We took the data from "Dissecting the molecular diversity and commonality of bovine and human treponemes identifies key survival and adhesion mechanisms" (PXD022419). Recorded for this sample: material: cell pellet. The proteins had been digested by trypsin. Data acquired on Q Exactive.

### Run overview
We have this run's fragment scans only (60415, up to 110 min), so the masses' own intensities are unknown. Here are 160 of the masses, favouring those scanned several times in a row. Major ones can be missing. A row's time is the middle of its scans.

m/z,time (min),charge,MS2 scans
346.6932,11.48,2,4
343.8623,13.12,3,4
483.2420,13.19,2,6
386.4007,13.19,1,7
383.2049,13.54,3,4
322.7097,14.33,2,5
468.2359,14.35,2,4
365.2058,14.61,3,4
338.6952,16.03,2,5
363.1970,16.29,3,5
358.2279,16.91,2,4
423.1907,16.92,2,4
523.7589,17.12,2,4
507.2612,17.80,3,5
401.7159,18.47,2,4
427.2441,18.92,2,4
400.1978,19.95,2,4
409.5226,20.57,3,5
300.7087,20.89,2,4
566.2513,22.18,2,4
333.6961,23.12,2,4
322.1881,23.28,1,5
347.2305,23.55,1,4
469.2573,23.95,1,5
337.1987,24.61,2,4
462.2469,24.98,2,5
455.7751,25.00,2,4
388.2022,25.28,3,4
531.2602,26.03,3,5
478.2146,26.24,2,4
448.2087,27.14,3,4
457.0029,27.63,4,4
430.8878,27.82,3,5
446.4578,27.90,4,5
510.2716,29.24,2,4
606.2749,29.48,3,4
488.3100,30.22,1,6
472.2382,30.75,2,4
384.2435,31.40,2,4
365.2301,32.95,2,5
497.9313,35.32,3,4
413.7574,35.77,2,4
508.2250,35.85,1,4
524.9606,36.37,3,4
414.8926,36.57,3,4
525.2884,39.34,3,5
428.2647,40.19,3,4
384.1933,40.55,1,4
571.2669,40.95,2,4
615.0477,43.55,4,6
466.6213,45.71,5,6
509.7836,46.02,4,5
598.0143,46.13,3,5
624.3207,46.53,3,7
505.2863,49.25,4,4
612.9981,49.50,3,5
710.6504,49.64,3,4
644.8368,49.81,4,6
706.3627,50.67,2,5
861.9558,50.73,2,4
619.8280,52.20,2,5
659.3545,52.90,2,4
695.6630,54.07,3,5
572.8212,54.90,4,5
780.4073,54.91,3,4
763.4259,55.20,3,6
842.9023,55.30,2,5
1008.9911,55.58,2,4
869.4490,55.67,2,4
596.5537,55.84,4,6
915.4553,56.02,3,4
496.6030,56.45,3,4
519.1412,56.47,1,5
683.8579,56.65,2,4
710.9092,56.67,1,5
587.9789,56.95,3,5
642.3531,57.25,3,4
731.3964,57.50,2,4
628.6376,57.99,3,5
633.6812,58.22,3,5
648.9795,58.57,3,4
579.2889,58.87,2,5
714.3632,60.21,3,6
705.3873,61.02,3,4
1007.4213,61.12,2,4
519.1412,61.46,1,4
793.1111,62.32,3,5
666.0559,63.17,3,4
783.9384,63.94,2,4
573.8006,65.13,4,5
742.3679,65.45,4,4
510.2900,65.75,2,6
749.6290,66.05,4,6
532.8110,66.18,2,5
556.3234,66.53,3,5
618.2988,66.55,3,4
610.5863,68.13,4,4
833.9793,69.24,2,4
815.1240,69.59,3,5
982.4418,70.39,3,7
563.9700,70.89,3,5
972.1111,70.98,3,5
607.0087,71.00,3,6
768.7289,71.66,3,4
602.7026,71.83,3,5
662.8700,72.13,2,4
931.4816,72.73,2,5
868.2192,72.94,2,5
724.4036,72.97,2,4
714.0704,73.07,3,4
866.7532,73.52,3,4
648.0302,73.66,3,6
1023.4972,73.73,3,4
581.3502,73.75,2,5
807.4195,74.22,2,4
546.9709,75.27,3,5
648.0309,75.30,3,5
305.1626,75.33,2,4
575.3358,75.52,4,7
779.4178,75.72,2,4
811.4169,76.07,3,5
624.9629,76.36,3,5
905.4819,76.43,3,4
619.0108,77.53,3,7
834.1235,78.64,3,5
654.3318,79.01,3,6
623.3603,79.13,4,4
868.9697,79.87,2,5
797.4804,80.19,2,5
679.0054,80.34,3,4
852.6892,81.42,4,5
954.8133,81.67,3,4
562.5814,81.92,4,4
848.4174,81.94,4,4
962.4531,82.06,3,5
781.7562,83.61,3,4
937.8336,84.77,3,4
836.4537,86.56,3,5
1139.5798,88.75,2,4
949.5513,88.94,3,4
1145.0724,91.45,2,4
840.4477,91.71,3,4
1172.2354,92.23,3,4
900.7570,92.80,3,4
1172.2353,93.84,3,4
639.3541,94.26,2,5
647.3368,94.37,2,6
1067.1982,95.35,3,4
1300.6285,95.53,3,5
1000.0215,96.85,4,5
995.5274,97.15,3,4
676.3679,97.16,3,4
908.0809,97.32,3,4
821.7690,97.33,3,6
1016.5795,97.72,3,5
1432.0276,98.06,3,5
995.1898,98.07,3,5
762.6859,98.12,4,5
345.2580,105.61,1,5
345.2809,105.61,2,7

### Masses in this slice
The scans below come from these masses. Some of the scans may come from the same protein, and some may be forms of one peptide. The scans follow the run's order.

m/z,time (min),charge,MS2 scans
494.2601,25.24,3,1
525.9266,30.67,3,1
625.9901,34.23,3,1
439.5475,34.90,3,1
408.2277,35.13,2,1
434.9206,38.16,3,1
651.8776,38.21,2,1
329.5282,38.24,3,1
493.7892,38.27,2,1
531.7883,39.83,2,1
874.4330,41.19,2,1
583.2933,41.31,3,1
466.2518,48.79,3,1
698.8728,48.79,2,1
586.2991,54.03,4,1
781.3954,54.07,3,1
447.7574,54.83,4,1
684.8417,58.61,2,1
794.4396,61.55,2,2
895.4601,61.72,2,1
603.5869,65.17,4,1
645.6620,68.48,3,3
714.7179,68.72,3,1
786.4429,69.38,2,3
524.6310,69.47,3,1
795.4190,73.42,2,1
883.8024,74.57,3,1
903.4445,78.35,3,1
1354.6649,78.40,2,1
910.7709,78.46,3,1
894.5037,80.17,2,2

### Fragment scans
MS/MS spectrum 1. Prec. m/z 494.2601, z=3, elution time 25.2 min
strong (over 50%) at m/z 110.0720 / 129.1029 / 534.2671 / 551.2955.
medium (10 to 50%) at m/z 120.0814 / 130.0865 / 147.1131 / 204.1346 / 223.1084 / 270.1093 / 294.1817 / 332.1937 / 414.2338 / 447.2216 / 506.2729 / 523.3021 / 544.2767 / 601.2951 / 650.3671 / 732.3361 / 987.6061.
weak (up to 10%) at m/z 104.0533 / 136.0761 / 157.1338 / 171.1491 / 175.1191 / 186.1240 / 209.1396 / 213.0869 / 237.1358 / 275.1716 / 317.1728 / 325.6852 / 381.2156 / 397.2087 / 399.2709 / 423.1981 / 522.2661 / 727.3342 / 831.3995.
Ions assigned:
104.0533  M immonium
110.0720  H immonium
129.1029  y1-H2O
130.0865  y1-NH3
147.1131  y1
186.1240  b2
204.1346  y2
209.1396  int VH-CO
213.0869  int PN(+0.98)
237.1358  int VH
270.1093  int GPN(+0.98)
275.1716  y3
317.1728  b6-NH3++
325.6852  b6++
332.1937  y4
397.2087  b4-NH3
414.2338  b4
423.1981  int GEVH
447.2216  y5
523.3021  a5
534.2671  y11++
544.2767  y6
551.2955  b5
601.2951  y7
650.3671  b6
732.3361  y8
831.3995  y9
Top candidate: KGEVHVVMGPN(+0.98)GAGK
Chance of being right: 99%
From: Component of SufBCD complex, ATP-binding component of ABC superfamily (sufC, A0A0B7GTI4, Treponema phagedenis)

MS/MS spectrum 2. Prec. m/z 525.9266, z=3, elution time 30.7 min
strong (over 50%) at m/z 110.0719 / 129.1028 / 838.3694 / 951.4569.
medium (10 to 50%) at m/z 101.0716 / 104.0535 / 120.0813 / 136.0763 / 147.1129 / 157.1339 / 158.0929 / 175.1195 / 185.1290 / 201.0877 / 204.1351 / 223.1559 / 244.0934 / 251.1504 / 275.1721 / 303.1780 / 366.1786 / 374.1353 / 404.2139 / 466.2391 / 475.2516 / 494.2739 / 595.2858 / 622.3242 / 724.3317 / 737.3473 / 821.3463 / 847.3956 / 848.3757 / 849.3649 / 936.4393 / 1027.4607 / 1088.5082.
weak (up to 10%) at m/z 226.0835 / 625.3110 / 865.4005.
Ions assigned:
104.0535  M immonium
110.0719  H immonium
136.0763  Y immonium
158.0929  y1-NH3
175.1195  y1
223.1559  int LH-CO
226.0835  int NE-H2O
244.0934  int NE
251.1504  int LH
303.1780  y3
366.1786  int DLH
466.2391  y4
494.2739  int KDLH
595.2858  y5
625.3110  b5
724.3317  y6
821.3463  y7-NH3
838.3694  y7
951.4569  y8
1088.5082  y9
Top candidate: MKDLHINEEYAGR
Chance of being right: 98%
From: Component of SufBCD complex, ATP-binding component of ABC superfamily (sufC, A0A0B7GTI4, Treponema phagedenis)
Probable second peptide in the scan: LAQDFAEAGK/2 at m/z 525.27, with y1 147.1129, b2 185.1290, y2 204.1351, y3 275.1721, y4 404.2139, y5 475.2516, y6 622.3242, y7 737.3473, y8 865.4005, y9 936.4393

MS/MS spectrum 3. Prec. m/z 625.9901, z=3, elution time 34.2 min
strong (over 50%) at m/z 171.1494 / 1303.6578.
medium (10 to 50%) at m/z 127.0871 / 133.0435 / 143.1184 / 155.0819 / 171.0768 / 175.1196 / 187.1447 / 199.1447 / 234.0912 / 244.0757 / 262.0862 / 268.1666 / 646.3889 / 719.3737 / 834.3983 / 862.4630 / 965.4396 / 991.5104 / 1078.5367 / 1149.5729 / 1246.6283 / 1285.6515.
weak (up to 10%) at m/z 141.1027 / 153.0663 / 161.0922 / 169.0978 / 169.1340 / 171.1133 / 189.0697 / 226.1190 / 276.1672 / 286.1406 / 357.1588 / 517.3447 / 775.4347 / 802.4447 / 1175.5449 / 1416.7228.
Ions assigned:
127.0871  int GP-CO
133.0435  C(cam) immonium
141.1027  int PA-CO
143.1184  int IG-CO
155.0819  int GP
169.0978  int PA
171.1133  int IG
171.1494  a2
199.1447  b2
226.1190  int GPA
234.0912  int C(+57.02)T-CO
244.0757  int C(+57.02)T-H2O
262.0862  int C(+57.02)T
268.1666  int IGP
517.3447  y4
646.3889  y5
775.4347  y6
862.4630  y7
991.5104  y8
1078.5367  y9
1149.5729  y10
1246.6283  y11
1285.6515  y12-H2O
1303.6578  y12
1416.7228  y13
Top candidate: VVC(+57.02)TIGPASESEETLRK
Chance of being right: 99%
From: Pyruvate kinase (pyk, A0AAE6M8U2, Treponema phagedenis)

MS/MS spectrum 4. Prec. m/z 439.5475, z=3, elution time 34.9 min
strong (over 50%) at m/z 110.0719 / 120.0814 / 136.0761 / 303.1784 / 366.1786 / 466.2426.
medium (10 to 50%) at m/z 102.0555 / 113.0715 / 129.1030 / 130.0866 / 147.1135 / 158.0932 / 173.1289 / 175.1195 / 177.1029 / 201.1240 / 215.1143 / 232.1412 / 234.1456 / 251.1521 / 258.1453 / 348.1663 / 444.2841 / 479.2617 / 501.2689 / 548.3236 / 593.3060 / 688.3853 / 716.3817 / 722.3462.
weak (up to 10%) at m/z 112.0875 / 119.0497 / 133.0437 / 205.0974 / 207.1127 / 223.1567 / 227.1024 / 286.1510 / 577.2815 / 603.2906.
Compared with scan 2, the neutral mass is about 259.14 Da lighter. Shared peaks include scan 2's y1, y3 and y4. Shifted by that mass: scan 2's b5 to 366.1786 (b3 here).
Ions assigned:
102.0555  E immonium
110.0719  H immonium
112.0875  R-NH3 immonium
136.0761  Y immonium
158.0932  y1-NH3
175.1195  y1
201.1240  a2
215.1143  y2-NH3
223.1567  int LH-CO
232.1412  y2
251.1521  int LH
286.1510  y3-NH3
303.1784  y3
348.1663  b3-H2O
366.1786  b3
466.2426  y4
479.2617  b4
593.3060  b5
722.3462  b6
Top candidate: DLHINEEYAGR
Chance of being right: 99%
From: Component of SufBCD complex, ATP-binding component of ABC superfamily (sufC, A0A0B7GTI4, Treponema phagedenis)

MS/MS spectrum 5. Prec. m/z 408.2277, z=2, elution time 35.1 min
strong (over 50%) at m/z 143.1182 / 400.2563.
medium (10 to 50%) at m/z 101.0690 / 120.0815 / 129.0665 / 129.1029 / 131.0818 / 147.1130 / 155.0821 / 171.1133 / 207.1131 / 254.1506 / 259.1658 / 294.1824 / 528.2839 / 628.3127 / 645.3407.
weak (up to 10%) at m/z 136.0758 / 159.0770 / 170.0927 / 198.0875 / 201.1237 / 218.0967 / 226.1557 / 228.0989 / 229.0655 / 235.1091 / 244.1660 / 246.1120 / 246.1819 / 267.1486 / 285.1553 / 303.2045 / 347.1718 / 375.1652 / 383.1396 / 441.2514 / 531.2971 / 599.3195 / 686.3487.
Ions assigned:
129.1029  y1-H2O
143.1182  a2
147.1130  y1
155.0821  int PG
171.1133  b2
246.1819  y2
254.1506  int PGV
267.1486  b3-H2O
285.1553  b3
303.2045  y3
400.2563  y4
531.2971  y5
628.3127  y6-NH3
645.3407  y6
Top candidate: GLNMPGVK
Chance of being right: 99%
From: Pyruvate kinase (pyk, A0AAE6M8U2, Treponema phagedenis)
Probable second peptide in the scan: GASASFFK/2 at m/z 407.71, with b2 129.0665, y2 294.1824, y3 441.2514, y4 528.2839, y5 599.3195, y6 686.3487

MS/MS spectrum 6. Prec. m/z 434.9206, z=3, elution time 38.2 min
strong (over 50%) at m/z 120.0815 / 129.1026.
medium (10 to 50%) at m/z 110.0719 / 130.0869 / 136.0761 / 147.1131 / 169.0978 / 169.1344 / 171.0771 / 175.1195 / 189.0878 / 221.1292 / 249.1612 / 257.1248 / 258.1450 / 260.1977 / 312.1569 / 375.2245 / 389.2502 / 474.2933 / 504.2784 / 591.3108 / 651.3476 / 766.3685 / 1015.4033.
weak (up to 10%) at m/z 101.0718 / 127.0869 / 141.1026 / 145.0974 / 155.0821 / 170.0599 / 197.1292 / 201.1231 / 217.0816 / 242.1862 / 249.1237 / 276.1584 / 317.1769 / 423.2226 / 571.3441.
Ions assigned:
120.0815  F immonium
129.1026  y1-H2O
130.0869  y1-NH3
147.1131  y1
242.1862  b2
260.1977  y2
312.1569  int PVD
375.2245  y3
474.2933  y4
571.3441  y5
Top candidate: LKTFANGPVDLK
Chance of being right: 99%
From: Pyruvate kinase (pyk, A0AAE6M8U2, Treponema phagedenis)

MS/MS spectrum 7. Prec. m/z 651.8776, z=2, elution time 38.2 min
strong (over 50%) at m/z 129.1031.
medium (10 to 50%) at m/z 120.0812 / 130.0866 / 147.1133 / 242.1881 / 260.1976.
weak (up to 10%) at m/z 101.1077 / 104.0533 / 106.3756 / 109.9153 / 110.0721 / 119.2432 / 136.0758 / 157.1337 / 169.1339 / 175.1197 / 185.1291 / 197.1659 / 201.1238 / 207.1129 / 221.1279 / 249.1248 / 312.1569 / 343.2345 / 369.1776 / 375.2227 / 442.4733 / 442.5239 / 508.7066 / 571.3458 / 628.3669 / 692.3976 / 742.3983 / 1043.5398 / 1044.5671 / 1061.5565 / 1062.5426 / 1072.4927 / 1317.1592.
Same neutral mass as scan 6, in a different charge state and at about the same time. Recurring here: scan 6's b2, y1, y2, y3 and y5.
Ions assigned:
101.1077  K immonium
120.0812  F immonium
129.1031  y1-H2O
130.0866  y1-NH3
147.1133  y1
242.1881  b2
260.1976  y2
312.1569  int PVD
343.2345  b3
369.1776  int GPVD
375.2227  y3
571.3458  y5
628.3669  y6
742.3983  y7
1043.5398  b10
1061.5565  y10
Top candidate: LKTFANGPVDLK
Chance of being right: 99%
From: Pyruvate kinase (pyk, A0AAE6M8U2, Treponema phagedenis)

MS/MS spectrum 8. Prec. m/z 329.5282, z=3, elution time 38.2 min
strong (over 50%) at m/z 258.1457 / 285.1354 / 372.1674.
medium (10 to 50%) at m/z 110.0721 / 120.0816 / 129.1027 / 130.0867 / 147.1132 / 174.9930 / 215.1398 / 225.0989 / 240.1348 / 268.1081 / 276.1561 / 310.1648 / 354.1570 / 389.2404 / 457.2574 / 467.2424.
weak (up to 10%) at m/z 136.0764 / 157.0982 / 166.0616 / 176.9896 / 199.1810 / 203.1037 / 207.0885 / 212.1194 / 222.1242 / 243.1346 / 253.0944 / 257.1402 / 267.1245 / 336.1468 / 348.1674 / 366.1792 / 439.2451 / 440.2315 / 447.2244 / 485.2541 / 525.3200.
Ions assigned:
110.0721  H immonium
120.0816  F immonium
129.1027  y1-H2O
130.0867  y1-NH3
147.1132  y1
207.0885  int HS-H2O
215.1398  int LE-CO
225.0989  int HS
243.1346  int LE
257.1402  a2
258.1457  y2-H2O
267.1245  b2-H2O
276.1561  y2
285.1354  b2
354.1570  b3-H2O
372.1674  b3
389.2404  y3
457.2574  a4
467.2424  b4-H2O
485.2541  b4
Top candidate: FHSLLLEK
Chance of being right: 99%
From: Component of SufBCD complex, ATP-binding component of ABC superfamily (sufC, A0A0B7GTI4, Treponema phagedenis)

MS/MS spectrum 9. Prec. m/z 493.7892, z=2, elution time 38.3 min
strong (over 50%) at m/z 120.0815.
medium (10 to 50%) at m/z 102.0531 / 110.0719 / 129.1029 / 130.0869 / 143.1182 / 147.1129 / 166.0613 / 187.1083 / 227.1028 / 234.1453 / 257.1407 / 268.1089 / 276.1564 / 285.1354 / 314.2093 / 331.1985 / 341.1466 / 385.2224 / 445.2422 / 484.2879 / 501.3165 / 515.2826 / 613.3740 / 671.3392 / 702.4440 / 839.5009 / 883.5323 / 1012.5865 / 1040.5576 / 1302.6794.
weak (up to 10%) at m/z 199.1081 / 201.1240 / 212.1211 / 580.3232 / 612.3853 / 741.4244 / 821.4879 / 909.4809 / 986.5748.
Same neutral mass as scan 8, in a different charge state and at about the same time. Recurring here: scan 8's b2, y1 and y2.
Ions assigned:
110.0719  H immonium
120.0815  F immonium
129.1029  y1-H2O
130.0869  y1-NH3
147.1129  y1
201.1240  int SL
257.1407  a2
276.1564  y2
285.1354  b2
314.2093  int SLL
580.3232  b5-H2O
702.4440  y6
821.4879  y7-H2O
839.5009  y7
986.5748  precursor
Top candidate: FHSLLLEK
Chance of being right: 99%
From: Component of SufBCD complex, ATP-binding component of ABC superfamily (sufC, A0A0B7GTI4, Treponema phagedenis)
Probable second peptide in the scan: IRDVKEGIEFDPENPSK/4 at m/z 494.01, with y2 234.1453, y3 331.1985, b3 385.2224, y4 445.2422, b4 484.2879, b5 612.3853, y6 671.3392, b6 741.4244, b11 1302.6794

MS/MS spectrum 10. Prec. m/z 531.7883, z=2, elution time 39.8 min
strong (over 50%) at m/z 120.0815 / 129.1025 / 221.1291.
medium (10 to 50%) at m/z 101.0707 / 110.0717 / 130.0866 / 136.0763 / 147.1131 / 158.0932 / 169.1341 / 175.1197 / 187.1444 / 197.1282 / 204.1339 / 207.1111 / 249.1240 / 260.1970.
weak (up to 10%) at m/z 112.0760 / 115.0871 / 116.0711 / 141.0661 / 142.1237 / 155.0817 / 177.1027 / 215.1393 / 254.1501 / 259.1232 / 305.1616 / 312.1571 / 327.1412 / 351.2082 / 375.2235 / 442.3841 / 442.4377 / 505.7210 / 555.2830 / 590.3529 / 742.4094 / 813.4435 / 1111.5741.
Ions assigned:
120.0815  F immonium
129.1025  y1-H2O
130.0866  y1-NH3
147.1131  y1
155.0817  int GP
169.1341  int PV-CO
197.1282  int PV
221.1291  a2
249.1240  b2
254.1501  int GPV
260.1970  y2
312.1571  int PVD
375.2235  y3
742.4094  y7
813.4435  y8
Top candidate: TFANGPVDLK as its M+1 isotope
Chance of being right: 99%
From: Pyruvate kinase (pyk, A0AAE6M8U2, Treponema phagedenis)

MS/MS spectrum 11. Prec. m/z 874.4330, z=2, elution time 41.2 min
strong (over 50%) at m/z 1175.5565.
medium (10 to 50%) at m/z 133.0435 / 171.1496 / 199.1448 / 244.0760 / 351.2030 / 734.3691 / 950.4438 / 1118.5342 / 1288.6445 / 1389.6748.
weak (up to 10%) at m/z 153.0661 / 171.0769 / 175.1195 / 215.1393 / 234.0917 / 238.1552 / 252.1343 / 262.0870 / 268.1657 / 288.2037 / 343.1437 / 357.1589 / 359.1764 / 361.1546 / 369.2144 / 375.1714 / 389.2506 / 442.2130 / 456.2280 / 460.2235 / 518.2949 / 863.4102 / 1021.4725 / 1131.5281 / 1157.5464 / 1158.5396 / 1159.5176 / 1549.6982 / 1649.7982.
Against scan 3, the neutral mass is about 128.10 Da lighter. The peaks in common include scan 3's b2. Moved by the same mass: that scan's y4 to 389.2506 (y3 here), y5 to 518.2949 (y4 here), y7 to 734.3691 (y6 here), y8 to 863.4102 (y7 here), y9 to 950.4438 (y8 here).
Ions assigned:
133.0435  C(cam) immonium
171.1496  a2
175.1195  y1
199.1448  b2
215.1393  int TI
234.0917  int C(+57.02)T-CO
244.0760  int C(+57.02)T-H2O
262.0870  int C(+57.02)T
268.1657  int IGP
288.2037  y2
343.1437  int VC(+57.02)T-H2O
357.1589  int C(+57.02)TI-H2O
359.1764  b3
361.1546  int VC(+57.02)T
369.2144  int TIGP
375.1714  int C(+57.02)TI
389.2506  y3
442.2130  b4-H2O
460.2235  b4
518.2949  y4
734.3691  y6
863.4102  y7
950.4438  y8
1021.4725  y9
1118.5342  y10
1157.5464  y11-H2O
1158.5396  y11-NH3
1175.5565  y11
1288.6445  y12
Top candidate: VVC(+57.02)TIGPASESEETLR
Chance of being right: 99%
From: Pyruvate kinase (pyk, A0AAE6M8U2, Treponema phagedenis)

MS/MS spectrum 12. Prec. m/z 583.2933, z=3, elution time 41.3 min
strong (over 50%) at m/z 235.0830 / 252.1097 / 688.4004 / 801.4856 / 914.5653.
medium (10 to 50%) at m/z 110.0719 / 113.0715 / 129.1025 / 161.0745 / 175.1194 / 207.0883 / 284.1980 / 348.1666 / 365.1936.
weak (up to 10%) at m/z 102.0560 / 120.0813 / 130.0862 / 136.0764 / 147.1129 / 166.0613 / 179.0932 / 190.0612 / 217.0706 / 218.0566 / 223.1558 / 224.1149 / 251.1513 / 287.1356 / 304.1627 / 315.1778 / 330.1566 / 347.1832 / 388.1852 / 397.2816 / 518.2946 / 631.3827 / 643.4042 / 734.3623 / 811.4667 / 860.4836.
Same neutral mass as scan 11, at another charge and at about the same time. Recurring here: that scan's y1, y4 and y6.
Ions assigned:
102.0560  E immonium
175.1194  y1
518.2946  y4
734.3623  y6
Top candidate: VVC(+57.02)TIGPASESEETLR
Chance of being right: 60%
From: Pyruvate kinase (pyk, A0AAE6M8U2, Treponema phagedenis), if the peptide is right
Probable second peptide in the scan: NHLIGIITER/2 at m/z 583.34, with b2 252.1097, y2 304.1627, b3 365.1936, y6 688.4004, y7 801.4856, y8 914.5653

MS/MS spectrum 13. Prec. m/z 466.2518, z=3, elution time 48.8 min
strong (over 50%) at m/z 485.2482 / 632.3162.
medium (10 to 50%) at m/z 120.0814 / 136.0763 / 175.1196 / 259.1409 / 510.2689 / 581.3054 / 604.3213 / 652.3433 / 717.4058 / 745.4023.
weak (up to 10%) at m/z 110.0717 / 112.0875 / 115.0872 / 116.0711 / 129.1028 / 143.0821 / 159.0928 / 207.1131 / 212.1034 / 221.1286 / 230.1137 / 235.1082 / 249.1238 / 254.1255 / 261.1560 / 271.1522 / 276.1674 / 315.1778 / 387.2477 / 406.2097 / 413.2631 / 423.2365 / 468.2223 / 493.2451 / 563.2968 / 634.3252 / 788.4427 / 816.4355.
Ions assigned:
112.0875  R-NH3 immonium
115.0872  int AA-CO
120.0814  F immonium
143.0821  int AA
175.1196  y1
207.1131  int SF-CO
212.1034  int AAS-H2O
221.1286  int FT-CO
230.1137  int AAS
235.1082  int SF
249.1238  int FT
254.1255  b2-NH3
259.1409  y2-NH3
271.1522  b2
276.1674  y2
406.2097  y3-NH3
423.2365  y3
468.2223  b4-NH3
485.2482  b4
493.2451  y4-NH3
510.2689  y4
563.2968  y5-H2O
581.3054  y5
604.3213  a5
632.3162  b5
652.3433  y6
717.4058  a6
745.4023  b6
788.4427  a7
816.4355  b7
Top candidate: NRVDFIAASFTR
Chance of being right: 99%
From: Pyruvate kinase (pyk, A0AAE6M8U2, Treponema phagedenis)

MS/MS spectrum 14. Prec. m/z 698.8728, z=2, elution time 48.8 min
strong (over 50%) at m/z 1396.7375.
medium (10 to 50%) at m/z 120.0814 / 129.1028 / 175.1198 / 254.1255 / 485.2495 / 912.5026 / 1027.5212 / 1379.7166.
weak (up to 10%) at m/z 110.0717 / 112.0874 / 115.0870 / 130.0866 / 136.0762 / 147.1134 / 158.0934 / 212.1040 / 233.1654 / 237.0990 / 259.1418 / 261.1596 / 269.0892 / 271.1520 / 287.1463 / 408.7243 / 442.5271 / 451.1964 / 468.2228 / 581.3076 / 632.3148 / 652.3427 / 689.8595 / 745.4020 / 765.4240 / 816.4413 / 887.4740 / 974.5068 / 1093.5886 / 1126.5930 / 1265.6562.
Same neutral mass as scan 13, at another charge and at about the same time. Recurring here: that scan's b2, b4, b5, b6, b7, y1, y5 and y6.
Ions assigned:
112.0874  R-NH3 immonium
120.0814  F immonium
158.0934  y1-NH3
175.1198  y1
233.1654  int FI-CO
254.1255  b2-NH3
259.1418  y2-NH3
261.1596  int FI
271.1520  b2
408.7243  b7++
468.2228  b4-NH3
485.2495  b4
581.3076  y5
632.3148  b5
652.3427  y6
689.8595  precursor-H2O++
745.4020  b6
765.4240  y7
816.4413  b7
887.4740  b8
912.5026  y8
974.5068  b9
1027.5212  y9
1126.5930  y10
1265.6562  y11-NH3
1396.7375  precursor
Top candidate: NRVDFIAASFTR
Chance of being right: 99%
From: Pyruvate kinase (pyk, A0AAE6M8U2, Treponema phagedenis)

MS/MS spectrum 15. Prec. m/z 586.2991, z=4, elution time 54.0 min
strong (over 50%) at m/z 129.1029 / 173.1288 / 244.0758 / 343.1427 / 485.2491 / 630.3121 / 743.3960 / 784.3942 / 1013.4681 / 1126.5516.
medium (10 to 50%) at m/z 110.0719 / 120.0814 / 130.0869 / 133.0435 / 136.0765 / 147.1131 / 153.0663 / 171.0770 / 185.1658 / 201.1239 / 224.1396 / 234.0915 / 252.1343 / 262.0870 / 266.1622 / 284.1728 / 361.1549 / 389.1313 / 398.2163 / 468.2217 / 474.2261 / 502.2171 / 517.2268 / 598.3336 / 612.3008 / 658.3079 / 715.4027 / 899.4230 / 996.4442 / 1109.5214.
Ions assigned:
110.0719  H immonium
129.1029  y1-H2O
130.0869  y1-NH3
133.0435  C(cam) immonium
147.1131  y1
173.1288  int TV-CO
201.1239  int TV
234.0915  int C(+57.02)T-CO
244.0758  int C(+57.02)T-H2O
262.0870  int C(+57.02)T
266.1622  y2-H2O
284.1728  y2
343.1427  int C(+57.02)TV-H2O
361.1549  int C(+57.02)TV
389.1313  int DGTD
398.2163  y3
468.2217  y4-NH3
485.2491  y4
598.3336  y5
612.3008  b6-H2O
630.3121  b6
715.4027  a7
743.3960  b7
784.3942  y7
899.4230  y8
996.4442  y9-NH3
1013.4681  y9
1109.5214  y10-NH3
1126.5516  y10
Top candidate: IKDGTDIIC(+57.02)TVINDGEISNHK
Chance of being right: 99%
From: Pyruvate kinase (pyk, A0AAE6M8U2, Treponema phagedenis)

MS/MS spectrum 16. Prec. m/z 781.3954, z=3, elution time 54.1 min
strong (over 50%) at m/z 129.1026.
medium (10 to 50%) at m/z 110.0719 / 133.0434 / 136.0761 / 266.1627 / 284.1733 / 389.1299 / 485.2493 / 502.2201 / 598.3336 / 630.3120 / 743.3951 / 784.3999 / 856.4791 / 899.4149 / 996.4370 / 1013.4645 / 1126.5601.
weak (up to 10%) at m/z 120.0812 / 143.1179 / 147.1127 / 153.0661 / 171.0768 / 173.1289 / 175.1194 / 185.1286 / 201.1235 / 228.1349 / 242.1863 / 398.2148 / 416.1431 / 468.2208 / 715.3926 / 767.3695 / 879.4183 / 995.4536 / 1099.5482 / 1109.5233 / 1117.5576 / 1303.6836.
Same neutral mass as scan 15, at another charge and at about the same time. Recurring here: that scan's y2, y3, y4, y5, y7, y8, y9 and y10.
Ions assigned:
110.0719  H immonium
129.1026  y1-H2O
133.0434  C(cam) immonium
147.1127  y1
173.1289  int TV-CO
201.1235  int TV
228.1349  int IN
242.1863  b2
266.1627  y2-H2O
284.1733  y2
389.1299  int DGTD
398.2148  y3
416.1431  int NDGE
468.2208  y4-NH3
485.2493  y4
598.3336  y5
630.3120  b6
743.3951  b7
767.3695  y7-NH3
784.3999  y7
856.4791  b8
899.4149  y8
995.4536  y9-H2O
996.4370  y9-NH3
1013.4645  y9
1099.5482  b10-H2O
1109.5233  y10-NH3
1117.5576  b10
1126.5601  y10
Top candidate: IKDGTDIIC(+57.02)TVINDGEISNHK
Chance of being right: 99%
From: Pyruvate kinase (pyk, A0AAE6M8U2, Treponema phagedenis)

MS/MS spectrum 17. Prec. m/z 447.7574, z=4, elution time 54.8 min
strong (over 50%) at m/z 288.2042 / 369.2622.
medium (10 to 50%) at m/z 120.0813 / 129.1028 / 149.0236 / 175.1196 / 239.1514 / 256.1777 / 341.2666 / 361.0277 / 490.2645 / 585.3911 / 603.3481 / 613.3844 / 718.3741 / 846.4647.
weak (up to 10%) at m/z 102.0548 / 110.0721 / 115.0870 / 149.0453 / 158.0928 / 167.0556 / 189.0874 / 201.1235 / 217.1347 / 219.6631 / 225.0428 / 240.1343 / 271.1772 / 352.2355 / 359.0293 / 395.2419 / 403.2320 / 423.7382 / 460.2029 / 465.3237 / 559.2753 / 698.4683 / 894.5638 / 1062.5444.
Ions assigned:
102.0548  E immonium
120.0813  F immonium
158.0928  y1-NH3
175.1196  y1
201.1235  int LS
239.1514  b2-NH3
256.1777  b2
271.1772  y2-NH3
288.2042  y2
341.2666  a3
352.2355  b3-NH3
369.2622  b3
403.2320  y3
423.7382  y7++
460.2029  int SEKD
490.2645  y4
585.3911  a5
603.3481  y5
613.3844  b5
718.3741  y6
846.4647  y7
1062.5444  y9
Top candidate: VRLPFLSEKDISDIR
Chance of being right: 99%
From: Pyruvate kinase (pyk, A0AAE6M8U2, Treponema phagedenis)

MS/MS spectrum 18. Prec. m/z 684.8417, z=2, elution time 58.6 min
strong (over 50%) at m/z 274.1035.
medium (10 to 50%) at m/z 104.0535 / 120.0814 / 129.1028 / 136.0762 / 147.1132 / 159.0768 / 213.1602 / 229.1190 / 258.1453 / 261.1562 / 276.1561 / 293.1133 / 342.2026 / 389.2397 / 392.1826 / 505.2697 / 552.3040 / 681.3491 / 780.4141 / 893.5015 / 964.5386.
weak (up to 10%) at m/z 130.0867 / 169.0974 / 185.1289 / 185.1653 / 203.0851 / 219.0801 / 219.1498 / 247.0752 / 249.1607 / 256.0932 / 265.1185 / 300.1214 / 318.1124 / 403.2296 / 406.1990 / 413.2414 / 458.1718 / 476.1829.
Ions assigned:
104.0535  M immonium
129.1028  y1-H2O
130.0867  y1-NH3
136.0762  Y immonium
147.1132  y1
159.0768  b2
185.1289  int AL
185.1653  int LV-CO
203.0851  int MA
213.1602  int LV
219.0801  int DM-CO
229.1190  int VE
247.0752  int DM
256.0932  b3-H2O
258.1453  y2-H2O
265.1185  int EY-CO
274.1035  b3
276.1561  y2
293.1133  int EY
318.1124  int DMA
342.2026  int LVE
389.2397  y3
392.1826  int VEY
406.1990  int EYI
413.2414  int ALVE
458.1718  b5-H2O
476.1829  b5
505.2697  int LVEY
552.3040  y4
681.3491  y5
780.4141  y6
893.5015  y7
964.5386  y8
Top candidate: TGDMALVEYIEK
Chance of being right: 99%
From: Component of SufBCD complex, ATP-binding component of ABC superfamily (sufC, A0A0B7GTI4, Treponema phagedenis)

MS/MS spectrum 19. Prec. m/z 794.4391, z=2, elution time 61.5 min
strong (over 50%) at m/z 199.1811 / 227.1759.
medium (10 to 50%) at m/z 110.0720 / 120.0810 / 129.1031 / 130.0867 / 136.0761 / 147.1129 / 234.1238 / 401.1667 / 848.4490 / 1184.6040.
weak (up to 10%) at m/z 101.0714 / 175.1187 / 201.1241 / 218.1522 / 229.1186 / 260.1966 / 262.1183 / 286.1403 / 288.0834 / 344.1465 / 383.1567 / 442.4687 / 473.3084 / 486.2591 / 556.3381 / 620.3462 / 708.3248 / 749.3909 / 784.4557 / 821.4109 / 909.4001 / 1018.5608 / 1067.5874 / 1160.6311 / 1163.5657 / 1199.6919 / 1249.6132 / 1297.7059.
Ions assigned:
129.1031  y1-H2O
130.0867  y1-NH3
147.1129  y1
199.1811  a2
201.1241  int ID-CO
227.1759  b2
229.1186  int ID
260.1966  y2
286.1403  int DGL
288.0834  int DDG
344.1465  int IDD
401.1667  int IDDG
473.3084  y4
620.3462  y5
749.3909  y6
784.4557  y7-CH4SO
848.4490  y7
1018.5608  y9
1297.7059  y12-CH4SO
Top candidate: ILIDDGLVEM(+15.99)NVLK
Chance of being right: 99%
From: Pyruvate kinase (pyk, A0AAE6M8U2, Treponema phagedenis)

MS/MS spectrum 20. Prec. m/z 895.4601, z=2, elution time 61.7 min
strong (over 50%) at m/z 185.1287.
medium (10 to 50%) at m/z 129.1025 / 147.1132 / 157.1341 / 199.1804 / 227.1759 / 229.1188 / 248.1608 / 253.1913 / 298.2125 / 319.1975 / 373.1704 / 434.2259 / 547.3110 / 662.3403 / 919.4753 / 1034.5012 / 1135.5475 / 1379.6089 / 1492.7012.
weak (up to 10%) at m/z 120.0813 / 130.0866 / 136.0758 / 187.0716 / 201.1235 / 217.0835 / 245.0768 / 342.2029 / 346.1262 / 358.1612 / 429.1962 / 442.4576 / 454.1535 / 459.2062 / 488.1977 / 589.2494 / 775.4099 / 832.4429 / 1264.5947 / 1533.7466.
Ions assigned:
129.1025  y1-H2O
130.0866  y1-NH3
147.1132  y1
157.1341  a2
185.1287  b2
187.0716  int DA
199.1804  int IL-CO
201.1235  int LD-CO
217.0835  int TD
227.1759  int IL
229.1188  int LD
245.0768  int DE
248.1608  y2
298.2125  b3
319.1975  y3
342.2029  int ILD
346.1262  int DET
358.1612  int LDE
373.1704  int DSGL
434.2259  y4
459.2062  int LDET
547.3110  y5
662.3403  y6
832.4429  y8
919.4753  y9
1034.5012  y10
1135.5475  y11
1264.5947  y12
1379.6089  y13
1492.7012  y14
Top candidate: LAILDETDSGLDIDATK
Chance of being right: 99%
From: Component of SufBCD complex, ATP-binding component of ABC superfamily (sufC, A0A0B7GTI4, Treponema phagedenis)

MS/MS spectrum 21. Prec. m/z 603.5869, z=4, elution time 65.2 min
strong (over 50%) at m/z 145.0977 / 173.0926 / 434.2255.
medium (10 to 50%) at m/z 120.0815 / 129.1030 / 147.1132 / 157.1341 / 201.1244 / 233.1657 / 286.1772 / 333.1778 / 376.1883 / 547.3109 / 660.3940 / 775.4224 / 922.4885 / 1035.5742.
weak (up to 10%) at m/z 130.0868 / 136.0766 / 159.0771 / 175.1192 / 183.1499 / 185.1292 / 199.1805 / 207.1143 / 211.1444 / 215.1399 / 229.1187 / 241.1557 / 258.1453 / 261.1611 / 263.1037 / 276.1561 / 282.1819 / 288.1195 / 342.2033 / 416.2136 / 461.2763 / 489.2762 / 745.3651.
Ions assigned:
175.1192  y1
745.3651  b6
Top candidate: LRTEMNLPIAIMLDTKGPEIR
Chance of being right: 45%
From: Pyruvate kinase (pyk, A0AAE6M8U2, Treponema phagedenis), if the peptide is right
Probable second peptide in the scan: TALFDIITGEK/2 at m/z 604.34, with y1 147.1132, b2 173.0926, y2 276.1561, b3 286.1772, y3 333.1778, y4 434.2255, y5 547.3109, y6 660.3940, y7 775.4224, y8 922.4885, y9 1035.5742

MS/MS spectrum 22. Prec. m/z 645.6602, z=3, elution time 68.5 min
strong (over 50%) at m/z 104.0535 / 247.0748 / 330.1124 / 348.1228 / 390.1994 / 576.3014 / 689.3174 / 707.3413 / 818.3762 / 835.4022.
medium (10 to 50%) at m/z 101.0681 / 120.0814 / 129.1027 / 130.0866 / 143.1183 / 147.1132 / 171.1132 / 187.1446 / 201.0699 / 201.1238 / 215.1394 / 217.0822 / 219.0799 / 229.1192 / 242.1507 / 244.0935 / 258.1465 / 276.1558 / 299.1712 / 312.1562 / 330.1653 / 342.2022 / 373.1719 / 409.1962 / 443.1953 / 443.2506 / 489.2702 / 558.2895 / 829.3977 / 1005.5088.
Ions assigned:
104.0535  M immonium
129.1027  y1-H2O
130.0866  y1-NH3
143.1183  int GL-CO
147.1132  y1
171.1132  int GL
187.1446  int TL-CO
201.1238  int LD-CO
215.1394  int TL
217.0822  int DT
219.0799  a2
229.1192  int LD
242.1507  int IQ
244.0935  int NE
247.0748  b2
258.1465  y2-H2O
276.1558  y2
299.1712  int IQG
312.1562  int DTL-H2O
330.1124  b3-H2O
330.1653  int DTL
342.2022  int LLD
348.1228  b3
373.1719  y3-NH3
390.1994  y3
409.1962  y7-H2O++
443.1953  b4-H2O
443.2506  int DTLL
489.2702  y4
558.2895  y5-H2O
576.3014  y5
689.3174  b6
707.3413  y6
818.3762  y7-NH3
835.4022  y7
1005.5088  y9
Top candidate: MDTLLDIQGLQMSVNEK
Chance of being right: 99%
From: Component of SufBCD complex, ATP-binding component of ABC superfamily (sufC, A0A0B7GTI4, Treponema phagedenis)

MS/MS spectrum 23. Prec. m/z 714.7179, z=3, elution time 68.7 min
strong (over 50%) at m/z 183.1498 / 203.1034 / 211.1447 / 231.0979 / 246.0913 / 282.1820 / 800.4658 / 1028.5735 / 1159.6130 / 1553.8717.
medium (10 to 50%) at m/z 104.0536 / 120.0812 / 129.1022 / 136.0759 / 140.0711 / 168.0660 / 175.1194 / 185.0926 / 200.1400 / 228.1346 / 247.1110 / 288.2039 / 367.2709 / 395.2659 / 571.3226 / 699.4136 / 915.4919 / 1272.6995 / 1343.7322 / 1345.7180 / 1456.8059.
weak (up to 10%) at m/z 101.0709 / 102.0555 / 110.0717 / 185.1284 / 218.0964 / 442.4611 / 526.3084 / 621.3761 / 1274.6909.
Ions assigned:
102.0555  E immonium
104.0536  M immonium
175.1194  y1
183.1498  int LP-CO
185.1284  int IA
200.1400  int NL-CO
203.1034  a2
211.1447  int LP
218.0964  int MN-CO
228.1346  int NL
231.0979  b2
246.0913  int MN
282.1820  int PIA
288.2039  y2
395.2659  int LPIA
526.3084  int PIAIM
571.3226  y5
699.4136  y6
800.4658  y7
915.4919  y8
1028.5735  y9
1159.6130  y10
1272.6995  y11
1343.7322  y12
1456.8059  y13
1553.8717  y14
Top candidate: TEMNLPIAIMLDTKGPEIR
Chance of being right: 99%
From: Pyruvate kinase (pyk, A0AAE6M8U2, Treponema phagedenis)

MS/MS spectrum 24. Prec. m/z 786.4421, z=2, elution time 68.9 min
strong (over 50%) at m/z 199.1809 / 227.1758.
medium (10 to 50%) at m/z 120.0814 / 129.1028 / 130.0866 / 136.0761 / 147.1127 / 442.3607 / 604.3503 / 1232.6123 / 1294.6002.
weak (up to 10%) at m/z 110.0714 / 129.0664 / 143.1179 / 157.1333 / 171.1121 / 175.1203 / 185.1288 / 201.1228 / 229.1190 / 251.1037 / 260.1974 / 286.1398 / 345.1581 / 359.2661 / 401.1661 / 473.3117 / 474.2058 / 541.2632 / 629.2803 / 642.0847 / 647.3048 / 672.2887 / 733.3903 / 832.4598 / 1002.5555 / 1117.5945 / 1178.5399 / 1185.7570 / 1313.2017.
Compared with scan 19, this peptide measures about 15.99 Da lighter. Recurring here: scan 19's b2, y1, y2 and y4. Shifted by that mass: scan 19's y5 to 604.3503, y6 to 733.3903, y7 to 832.4598.
Ions assigned:
129.1028  y1-H2O
130.0866  y1-NH3
143.1179  int GL-CO
147.1127  y1
171.1121  int GL
199.1809  a2
201.1228  int ID-CO
227.1758  b2
229.1190  int ID
260.1974  y2
286.1398  int DGL
345.1581  int MNV
359.2661  y3
401.1661  int IDDG
473.3117  y4
474.2058  int VEMN
604.3503  y5
733.3903  y6
832.4598  y7
1117.5945  y10
1232.6123  y11
Top candidate: ILIDDGLVEMNVLK
Chance of being right: 99%
From: Pyruvate kinase (pyk, A0AAE6M8U2, Treponema phagedenis)

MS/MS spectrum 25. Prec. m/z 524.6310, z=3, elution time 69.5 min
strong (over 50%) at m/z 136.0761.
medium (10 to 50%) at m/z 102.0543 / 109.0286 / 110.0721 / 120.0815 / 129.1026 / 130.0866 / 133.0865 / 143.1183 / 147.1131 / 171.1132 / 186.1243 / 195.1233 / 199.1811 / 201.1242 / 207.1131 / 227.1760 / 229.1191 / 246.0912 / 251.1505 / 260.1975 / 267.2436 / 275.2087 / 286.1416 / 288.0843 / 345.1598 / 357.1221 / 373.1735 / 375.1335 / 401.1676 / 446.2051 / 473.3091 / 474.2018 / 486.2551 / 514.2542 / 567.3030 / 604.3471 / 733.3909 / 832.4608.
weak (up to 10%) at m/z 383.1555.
Same neutral mass as scan 24, in a different charge state. The peaks in common include scan 24's b2, y1, y2, y4, y5, y6 and y7.
Ions assigned:
102.0543  E immonium
129.1026  y1-H2O
130.0866  y1-NH3
147.1131  y1
199.1811  a2
227.1760  b2
260.1975  y2
286.1416  int DGL
288.0843  int DDG
345.1598  int MNV
357.1221  int EMN-H2O
375.1335  int EMN
401.1676  int IDDG
473.3091  y4
474.2018  int VEMN
604.3471  y5
733.3909  y6
832.4608  y7
Top candidate: ILIDDGLVEMNVLK
Chance of being right: 99%
From: Pyruvate kinase (pyk, A0AAE6M8U2, Treponema phagedenis)

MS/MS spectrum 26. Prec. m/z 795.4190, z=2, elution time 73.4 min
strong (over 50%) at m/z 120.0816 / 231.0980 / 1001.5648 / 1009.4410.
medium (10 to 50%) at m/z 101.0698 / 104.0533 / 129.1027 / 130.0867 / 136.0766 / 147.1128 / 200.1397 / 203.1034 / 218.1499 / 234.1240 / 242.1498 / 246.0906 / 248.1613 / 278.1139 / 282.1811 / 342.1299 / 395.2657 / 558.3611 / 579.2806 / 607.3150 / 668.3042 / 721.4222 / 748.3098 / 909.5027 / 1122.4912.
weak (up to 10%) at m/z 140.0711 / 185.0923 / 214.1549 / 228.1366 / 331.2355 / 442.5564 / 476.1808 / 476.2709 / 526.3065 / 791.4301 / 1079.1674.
Against scan 23, the neutral mass is about 552.31 Da lighter. The peaks in common include that scan's b2. Moved by the same mass: that scan's y7 to 248.1613 (y2 here), y9 to 476.2709 (y4 here), y10 to 607.3150 (y5 here), y12 to 791.4301 (y7 here), y14 to 1001.5648 (y9 here).
Ions assigned:
104.0533  M immonium
129.1027  y1-H2O
130.0867  y1-NH3
147.1128  y1
203.1034  a2
231.0980  b2
248.1613  y2
282.1811  int PIA
395.2657  int LPIA
476.1808  b4
476.2709  y4
526.3065  int PIAIM
607.3150  y5
668.3042  b6-H2O
791.4301  y7
1001.5648  y9
Top candidate: TEMNLPIAIMLDTK
Chance of being right: 99%
From: Pyruvate kinase (pyk, A0AAE6M8U2, Treponema phagedenis)
Probable second peptide in the scan: NFKDYPEDILQISTYNLLAK/3 at m/z 795.75, with y2 218.1499, y3 331.2355, y5 558.3611, y6 721.4222, y8 909.5027

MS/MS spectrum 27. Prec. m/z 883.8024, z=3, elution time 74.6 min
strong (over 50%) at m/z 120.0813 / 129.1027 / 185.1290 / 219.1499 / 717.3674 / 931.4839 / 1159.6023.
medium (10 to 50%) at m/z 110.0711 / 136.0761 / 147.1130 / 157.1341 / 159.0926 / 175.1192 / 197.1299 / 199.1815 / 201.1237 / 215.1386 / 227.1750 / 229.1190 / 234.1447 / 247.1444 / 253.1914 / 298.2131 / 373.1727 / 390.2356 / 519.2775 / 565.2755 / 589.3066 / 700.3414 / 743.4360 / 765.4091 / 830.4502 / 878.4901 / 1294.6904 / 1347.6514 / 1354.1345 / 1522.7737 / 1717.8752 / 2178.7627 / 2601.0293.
Against scan 20, the neutral mass is about 859.48 Da heavier. The peaks in common include scan 20's b2, b3 and y1.
Ions assigned:
120.0813  F immonium
129.1027  y1-H2O
147.1130  y1
157.1341  a2
185.1290  b2
234.1447  y2
298.2131  b3
373.1727  int DSGL
390.2356  y4
519.2775  y5
765.4091  y7
878.4901  y8
Top candidate: LAILDETDSGLDIDATKIVFEGVSK
Chance of being right: 90%
From: Component of SufBCD complex, ATP-binding component of ABC superfamily (sufC, A0A0B7GTI4, Treponema phagedenis)

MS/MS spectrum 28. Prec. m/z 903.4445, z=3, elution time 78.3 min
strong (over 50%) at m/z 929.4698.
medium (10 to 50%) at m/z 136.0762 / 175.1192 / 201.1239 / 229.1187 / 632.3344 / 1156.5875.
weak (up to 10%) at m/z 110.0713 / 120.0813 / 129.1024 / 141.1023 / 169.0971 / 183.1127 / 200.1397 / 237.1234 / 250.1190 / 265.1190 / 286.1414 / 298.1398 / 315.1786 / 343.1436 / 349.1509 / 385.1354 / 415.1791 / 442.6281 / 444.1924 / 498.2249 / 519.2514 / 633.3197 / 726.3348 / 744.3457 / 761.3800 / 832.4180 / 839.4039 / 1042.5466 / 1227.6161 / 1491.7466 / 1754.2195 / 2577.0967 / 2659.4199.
Ions assigned:
136.0762  Y immonium
141.1023  int PA-CO
169.0971  int PA
175.1192  y1
201.1239  a2
229.1187  b2
237.1234  int TY-CO
265.1190  int TY
286.1414  int IGD
298.1398  int PAE
349.1509  int YAN
519.2514  y5
632.3344  y6
726.3348  b7-H2O
744.3457  b7
761.3800  y7
832.4180  y8
929.4698  y9
1042.5466  y10
1156.5875  y11
1491.7466  y14
Top candidate: DIIGDETIC(+57.02)SITYANLPAELTAGDR
Chance of being right: 99%
From: Pyruvate kinase (pyk, A0AAE6M8U2, Treponema phagedenis)

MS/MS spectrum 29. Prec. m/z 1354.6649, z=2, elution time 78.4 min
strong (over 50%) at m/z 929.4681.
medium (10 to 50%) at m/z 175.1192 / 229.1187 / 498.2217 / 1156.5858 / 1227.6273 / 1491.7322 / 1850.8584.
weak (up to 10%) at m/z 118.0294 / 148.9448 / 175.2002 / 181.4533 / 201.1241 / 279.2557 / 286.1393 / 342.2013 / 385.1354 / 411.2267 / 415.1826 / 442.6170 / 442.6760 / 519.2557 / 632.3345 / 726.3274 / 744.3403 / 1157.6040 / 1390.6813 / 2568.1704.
Same neutral mass as scan 28, in a different charge state and at about the same time. The peaks in common include scan 28's b2, b7, y1, y5, y6, y9, y11 and y14.
Ions assigned:
175.1192  y1
201.1241  a2
229.1187  b2
286.1393  int IGD
342.2013  b3
415.1826  int IGDE
519.2557  y5
632.3345  y6
726.3274  b7-H2O
744.3403  b7
929.4681  y9
1156.5858  y11
1227.6273  y12
1390.6813  y13
1491.7322  y14
Top candidate: DIIGDETIC(+57.02)SITYANLPAELTAGDR
Chance of being right: 90%
From: Pyruvate kinase (pyk, A0AAE6M8U2, Treponema phagedenis)

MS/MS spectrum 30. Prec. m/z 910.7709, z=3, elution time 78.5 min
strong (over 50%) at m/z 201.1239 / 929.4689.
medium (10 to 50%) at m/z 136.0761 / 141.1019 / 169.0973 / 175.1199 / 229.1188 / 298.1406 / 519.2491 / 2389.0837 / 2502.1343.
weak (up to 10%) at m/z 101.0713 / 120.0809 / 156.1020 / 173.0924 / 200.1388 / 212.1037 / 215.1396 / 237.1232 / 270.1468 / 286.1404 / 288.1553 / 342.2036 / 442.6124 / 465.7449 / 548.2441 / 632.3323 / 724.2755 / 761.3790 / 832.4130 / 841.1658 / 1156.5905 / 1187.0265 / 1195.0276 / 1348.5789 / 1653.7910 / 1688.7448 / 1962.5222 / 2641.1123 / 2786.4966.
Ions assigned:
136.0761  Y immonium
141.1019  int PA-CO
169.0973  int PA
173.0924  int TA
175.1199  y1
201.1239  a2
215.1396  int TI
229.1188  b2
298.1406  int PAE
342.2036  b3
519.2491  y5
632.3323  y6
761.3790  y7
832.4130  y8
929.4689  y9
1156.5905  y11
1195.0276  y22++
1688.7448  b15
2389.0837  y22
2502.1343  y23
Top candidate: DIIGDETIC(+57.02)SITYANLPAELTAGDR with a sodium ion in place of a proton (+21.982 Da); the site is not settled
Chance of being right: 40%
From: Pyruvate kinase (pyk, A0AAE6M8U2, Treponema phagedenis), if the peptide is right

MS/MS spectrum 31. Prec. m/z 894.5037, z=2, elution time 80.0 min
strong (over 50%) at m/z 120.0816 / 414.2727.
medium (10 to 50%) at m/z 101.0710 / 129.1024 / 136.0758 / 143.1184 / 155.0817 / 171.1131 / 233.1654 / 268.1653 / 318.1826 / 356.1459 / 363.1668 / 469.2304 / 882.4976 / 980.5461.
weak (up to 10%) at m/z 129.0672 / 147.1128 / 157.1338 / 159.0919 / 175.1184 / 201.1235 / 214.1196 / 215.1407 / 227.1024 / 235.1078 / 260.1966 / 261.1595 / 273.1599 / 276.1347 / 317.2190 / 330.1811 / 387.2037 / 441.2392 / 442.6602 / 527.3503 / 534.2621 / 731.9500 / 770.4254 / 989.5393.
Ions assigned:
101.0710  Q immonium
120.0816  F immonium
129.1024  y1-H2O
143.1184  a2
147.1128  y1
155.0817  int PG
171.1131  b2
201.1235  int LS
227.1024  int PE
233.1654  int IF-CO
235.1078  int SF
260.1966  y2
261.1595  int IF
268.1653  int IPG
276.1347  int FQ
317.2190  y3
318.1826  b3
356.1459  int PEE
363.1668  int SFQ
414.2727  y4
469.2304  int IPEE
527.3503  y5
882.4976  y8
Top candidate: GIFLSFQIPEEIPGLK
Chance of being right: 99%
From: Component of SufBCD complex, ATP-binding component of ABC superfamily (sufC, A0A0B7GTI4, Treponema phagedenis)

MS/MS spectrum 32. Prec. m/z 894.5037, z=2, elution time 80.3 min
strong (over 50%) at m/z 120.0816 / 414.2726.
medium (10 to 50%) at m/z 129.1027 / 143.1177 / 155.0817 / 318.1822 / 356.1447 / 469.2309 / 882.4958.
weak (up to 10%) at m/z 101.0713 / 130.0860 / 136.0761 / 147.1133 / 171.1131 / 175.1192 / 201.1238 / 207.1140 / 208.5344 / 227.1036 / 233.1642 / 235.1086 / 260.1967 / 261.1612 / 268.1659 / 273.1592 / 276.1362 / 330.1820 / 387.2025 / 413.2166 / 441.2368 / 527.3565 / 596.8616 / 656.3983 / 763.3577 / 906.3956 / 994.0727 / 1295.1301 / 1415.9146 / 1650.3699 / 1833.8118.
Same precursor as scan 31 and at about the same time. Shared peaks include scan 31's b2, b3, y1, y2, y4, y5 and y8.
Ions assigned:
101.0713  Q immonium
120.0816  F immonium
129.1027  y1-H2O
130.0860  y1-NH3
143.1177  a2
147.1133  y1
155.0817  int PG
171.1131  b2
201.1238  int LS
207.1140  int SF-CO
227.1036  int PE
233.1642  int IF-CO
235.1086  int SF
260.1967  y2
261.1612  int IF
268.1659  int IPG
276.1362  int FQ
318.1822  b3
356.1447  int PEE
414.2726  y4
469.2309  int IPEE
527.3565  y5
656.3983  y6
882.4958  y8
Top candidate: GIFLSFQIPEEIPGLK
Chance of being right: 99%
From: Component of SufBCD complex, ATP-binding component of ABC superfamily (sufC, A0A0B7GTI4, Treponema phagedenis)

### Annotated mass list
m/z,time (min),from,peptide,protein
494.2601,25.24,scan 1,KGEVHVVMGPN(+0.98)GAGK,sufC
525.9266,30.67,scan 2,MKDLHINEEYAGR,sufC
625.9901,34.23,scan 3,VVC(+57.02)TIGPASESEETLRK,pyk
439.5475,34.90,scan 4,DLHINEEYAGR,sufC
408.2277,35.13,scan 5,GLNMPGVK,pyk
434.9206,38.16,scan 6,LKTFANGPVDLK,pyk
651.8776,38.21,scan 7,LKTFANGPVDLK,pyk
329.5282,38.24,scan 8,FHSLLLEK,sufC
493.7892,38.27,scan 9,FHSLLLEK,sufC
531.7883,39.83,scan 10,TFANGPVDLK as its M+1 isotope,pyk
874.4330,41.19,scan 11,VVC(+57.02)TIGPASESEETLR,pyk
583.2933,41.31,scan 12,VVC(+57.02)TIGPASESEETLR (uncertain),"pyk, if the peptide is right"
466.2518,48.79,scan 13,NRVDFIAASFTR,pyk
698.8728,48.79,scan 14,NRVDFIAASFTR,pyk
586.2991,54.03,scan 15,IKDGTDIIC(+57.02)TVINDGEISNHK,pyk
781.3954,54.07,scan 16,IKDGTDIIC(+57.02)TVINDGEISNHK,pyk
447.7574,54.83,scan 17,VRLPFLSEKDISDIR,pyk
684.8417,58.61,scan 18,TGDMALVEYIEK,sufC
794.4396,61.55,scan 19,ILIDDGLVEM(+15.99)NVLK,pyk
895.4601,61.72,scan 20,LAILDETDSGLDIDATK,sufC
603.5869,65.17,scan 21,LRTEMNLPIAIMLDTKGPEIR (only a guess),"pyk, if the peptide is right"
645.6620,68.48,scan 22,MDTLLDIQGLQMSVNEK,sufC
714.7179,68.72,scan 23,TEMNLPIAIMLDTKGPEIR,pyk
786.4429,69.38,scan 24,ILIDDGLVEMNVLK,pyk
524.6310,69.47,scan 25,ILIDDGLVEMNVLK,pyk
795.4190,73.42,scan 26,TEMNLPIAIMLDTK,pyk
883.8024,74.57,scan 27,LAILDETDSGLDIDATKIVFEGVSK,sufC
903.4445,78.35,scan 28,DIIGDETIC(+57.02)SITYANLPAELTAGDR,pyk
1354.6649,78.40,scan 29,DIIGDETIC(+57.02)SITYANLPAELTAGDR,pyk
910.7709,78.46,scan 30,"DIIGDETIC(+57.02)SITYANLPAELTAGDR and a sodium ion in place of a proton (+21.982 Da), position not fixed by the fragments (only a guess)","pyk, if the peptide is right"
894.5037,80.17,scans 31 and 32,GIFLSFQIPEEIPGLK,sufC

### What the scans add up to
- Scans 1, 2, 4, 8, 9, 18, 20, 22, 27, 31 and 32: 9 peptides of Component of SufBCD complex, ATP-binding component of ABC superfamily (sufC, A0A0B7GTI4, Treponema phagedenis). These scans cover residues 1-17, 29-43, 82-97, 119-139, 165-189 and 226-237 of its 247 residues.
- Scans 3, 5, 6, 7, 10, 11, 13, 14, 15, 16, 17, 19, 23, 24, 25, 26, 28 and 29: 12 peptides of Pyruvate kinase (pyk, A0AAE6M8U2, Treponema phagedenis). These scans cover residues 6-22, 55-85, 96-178 and 183-194 of its 586 residues. Scans 12, 21 and 30 may belong here too.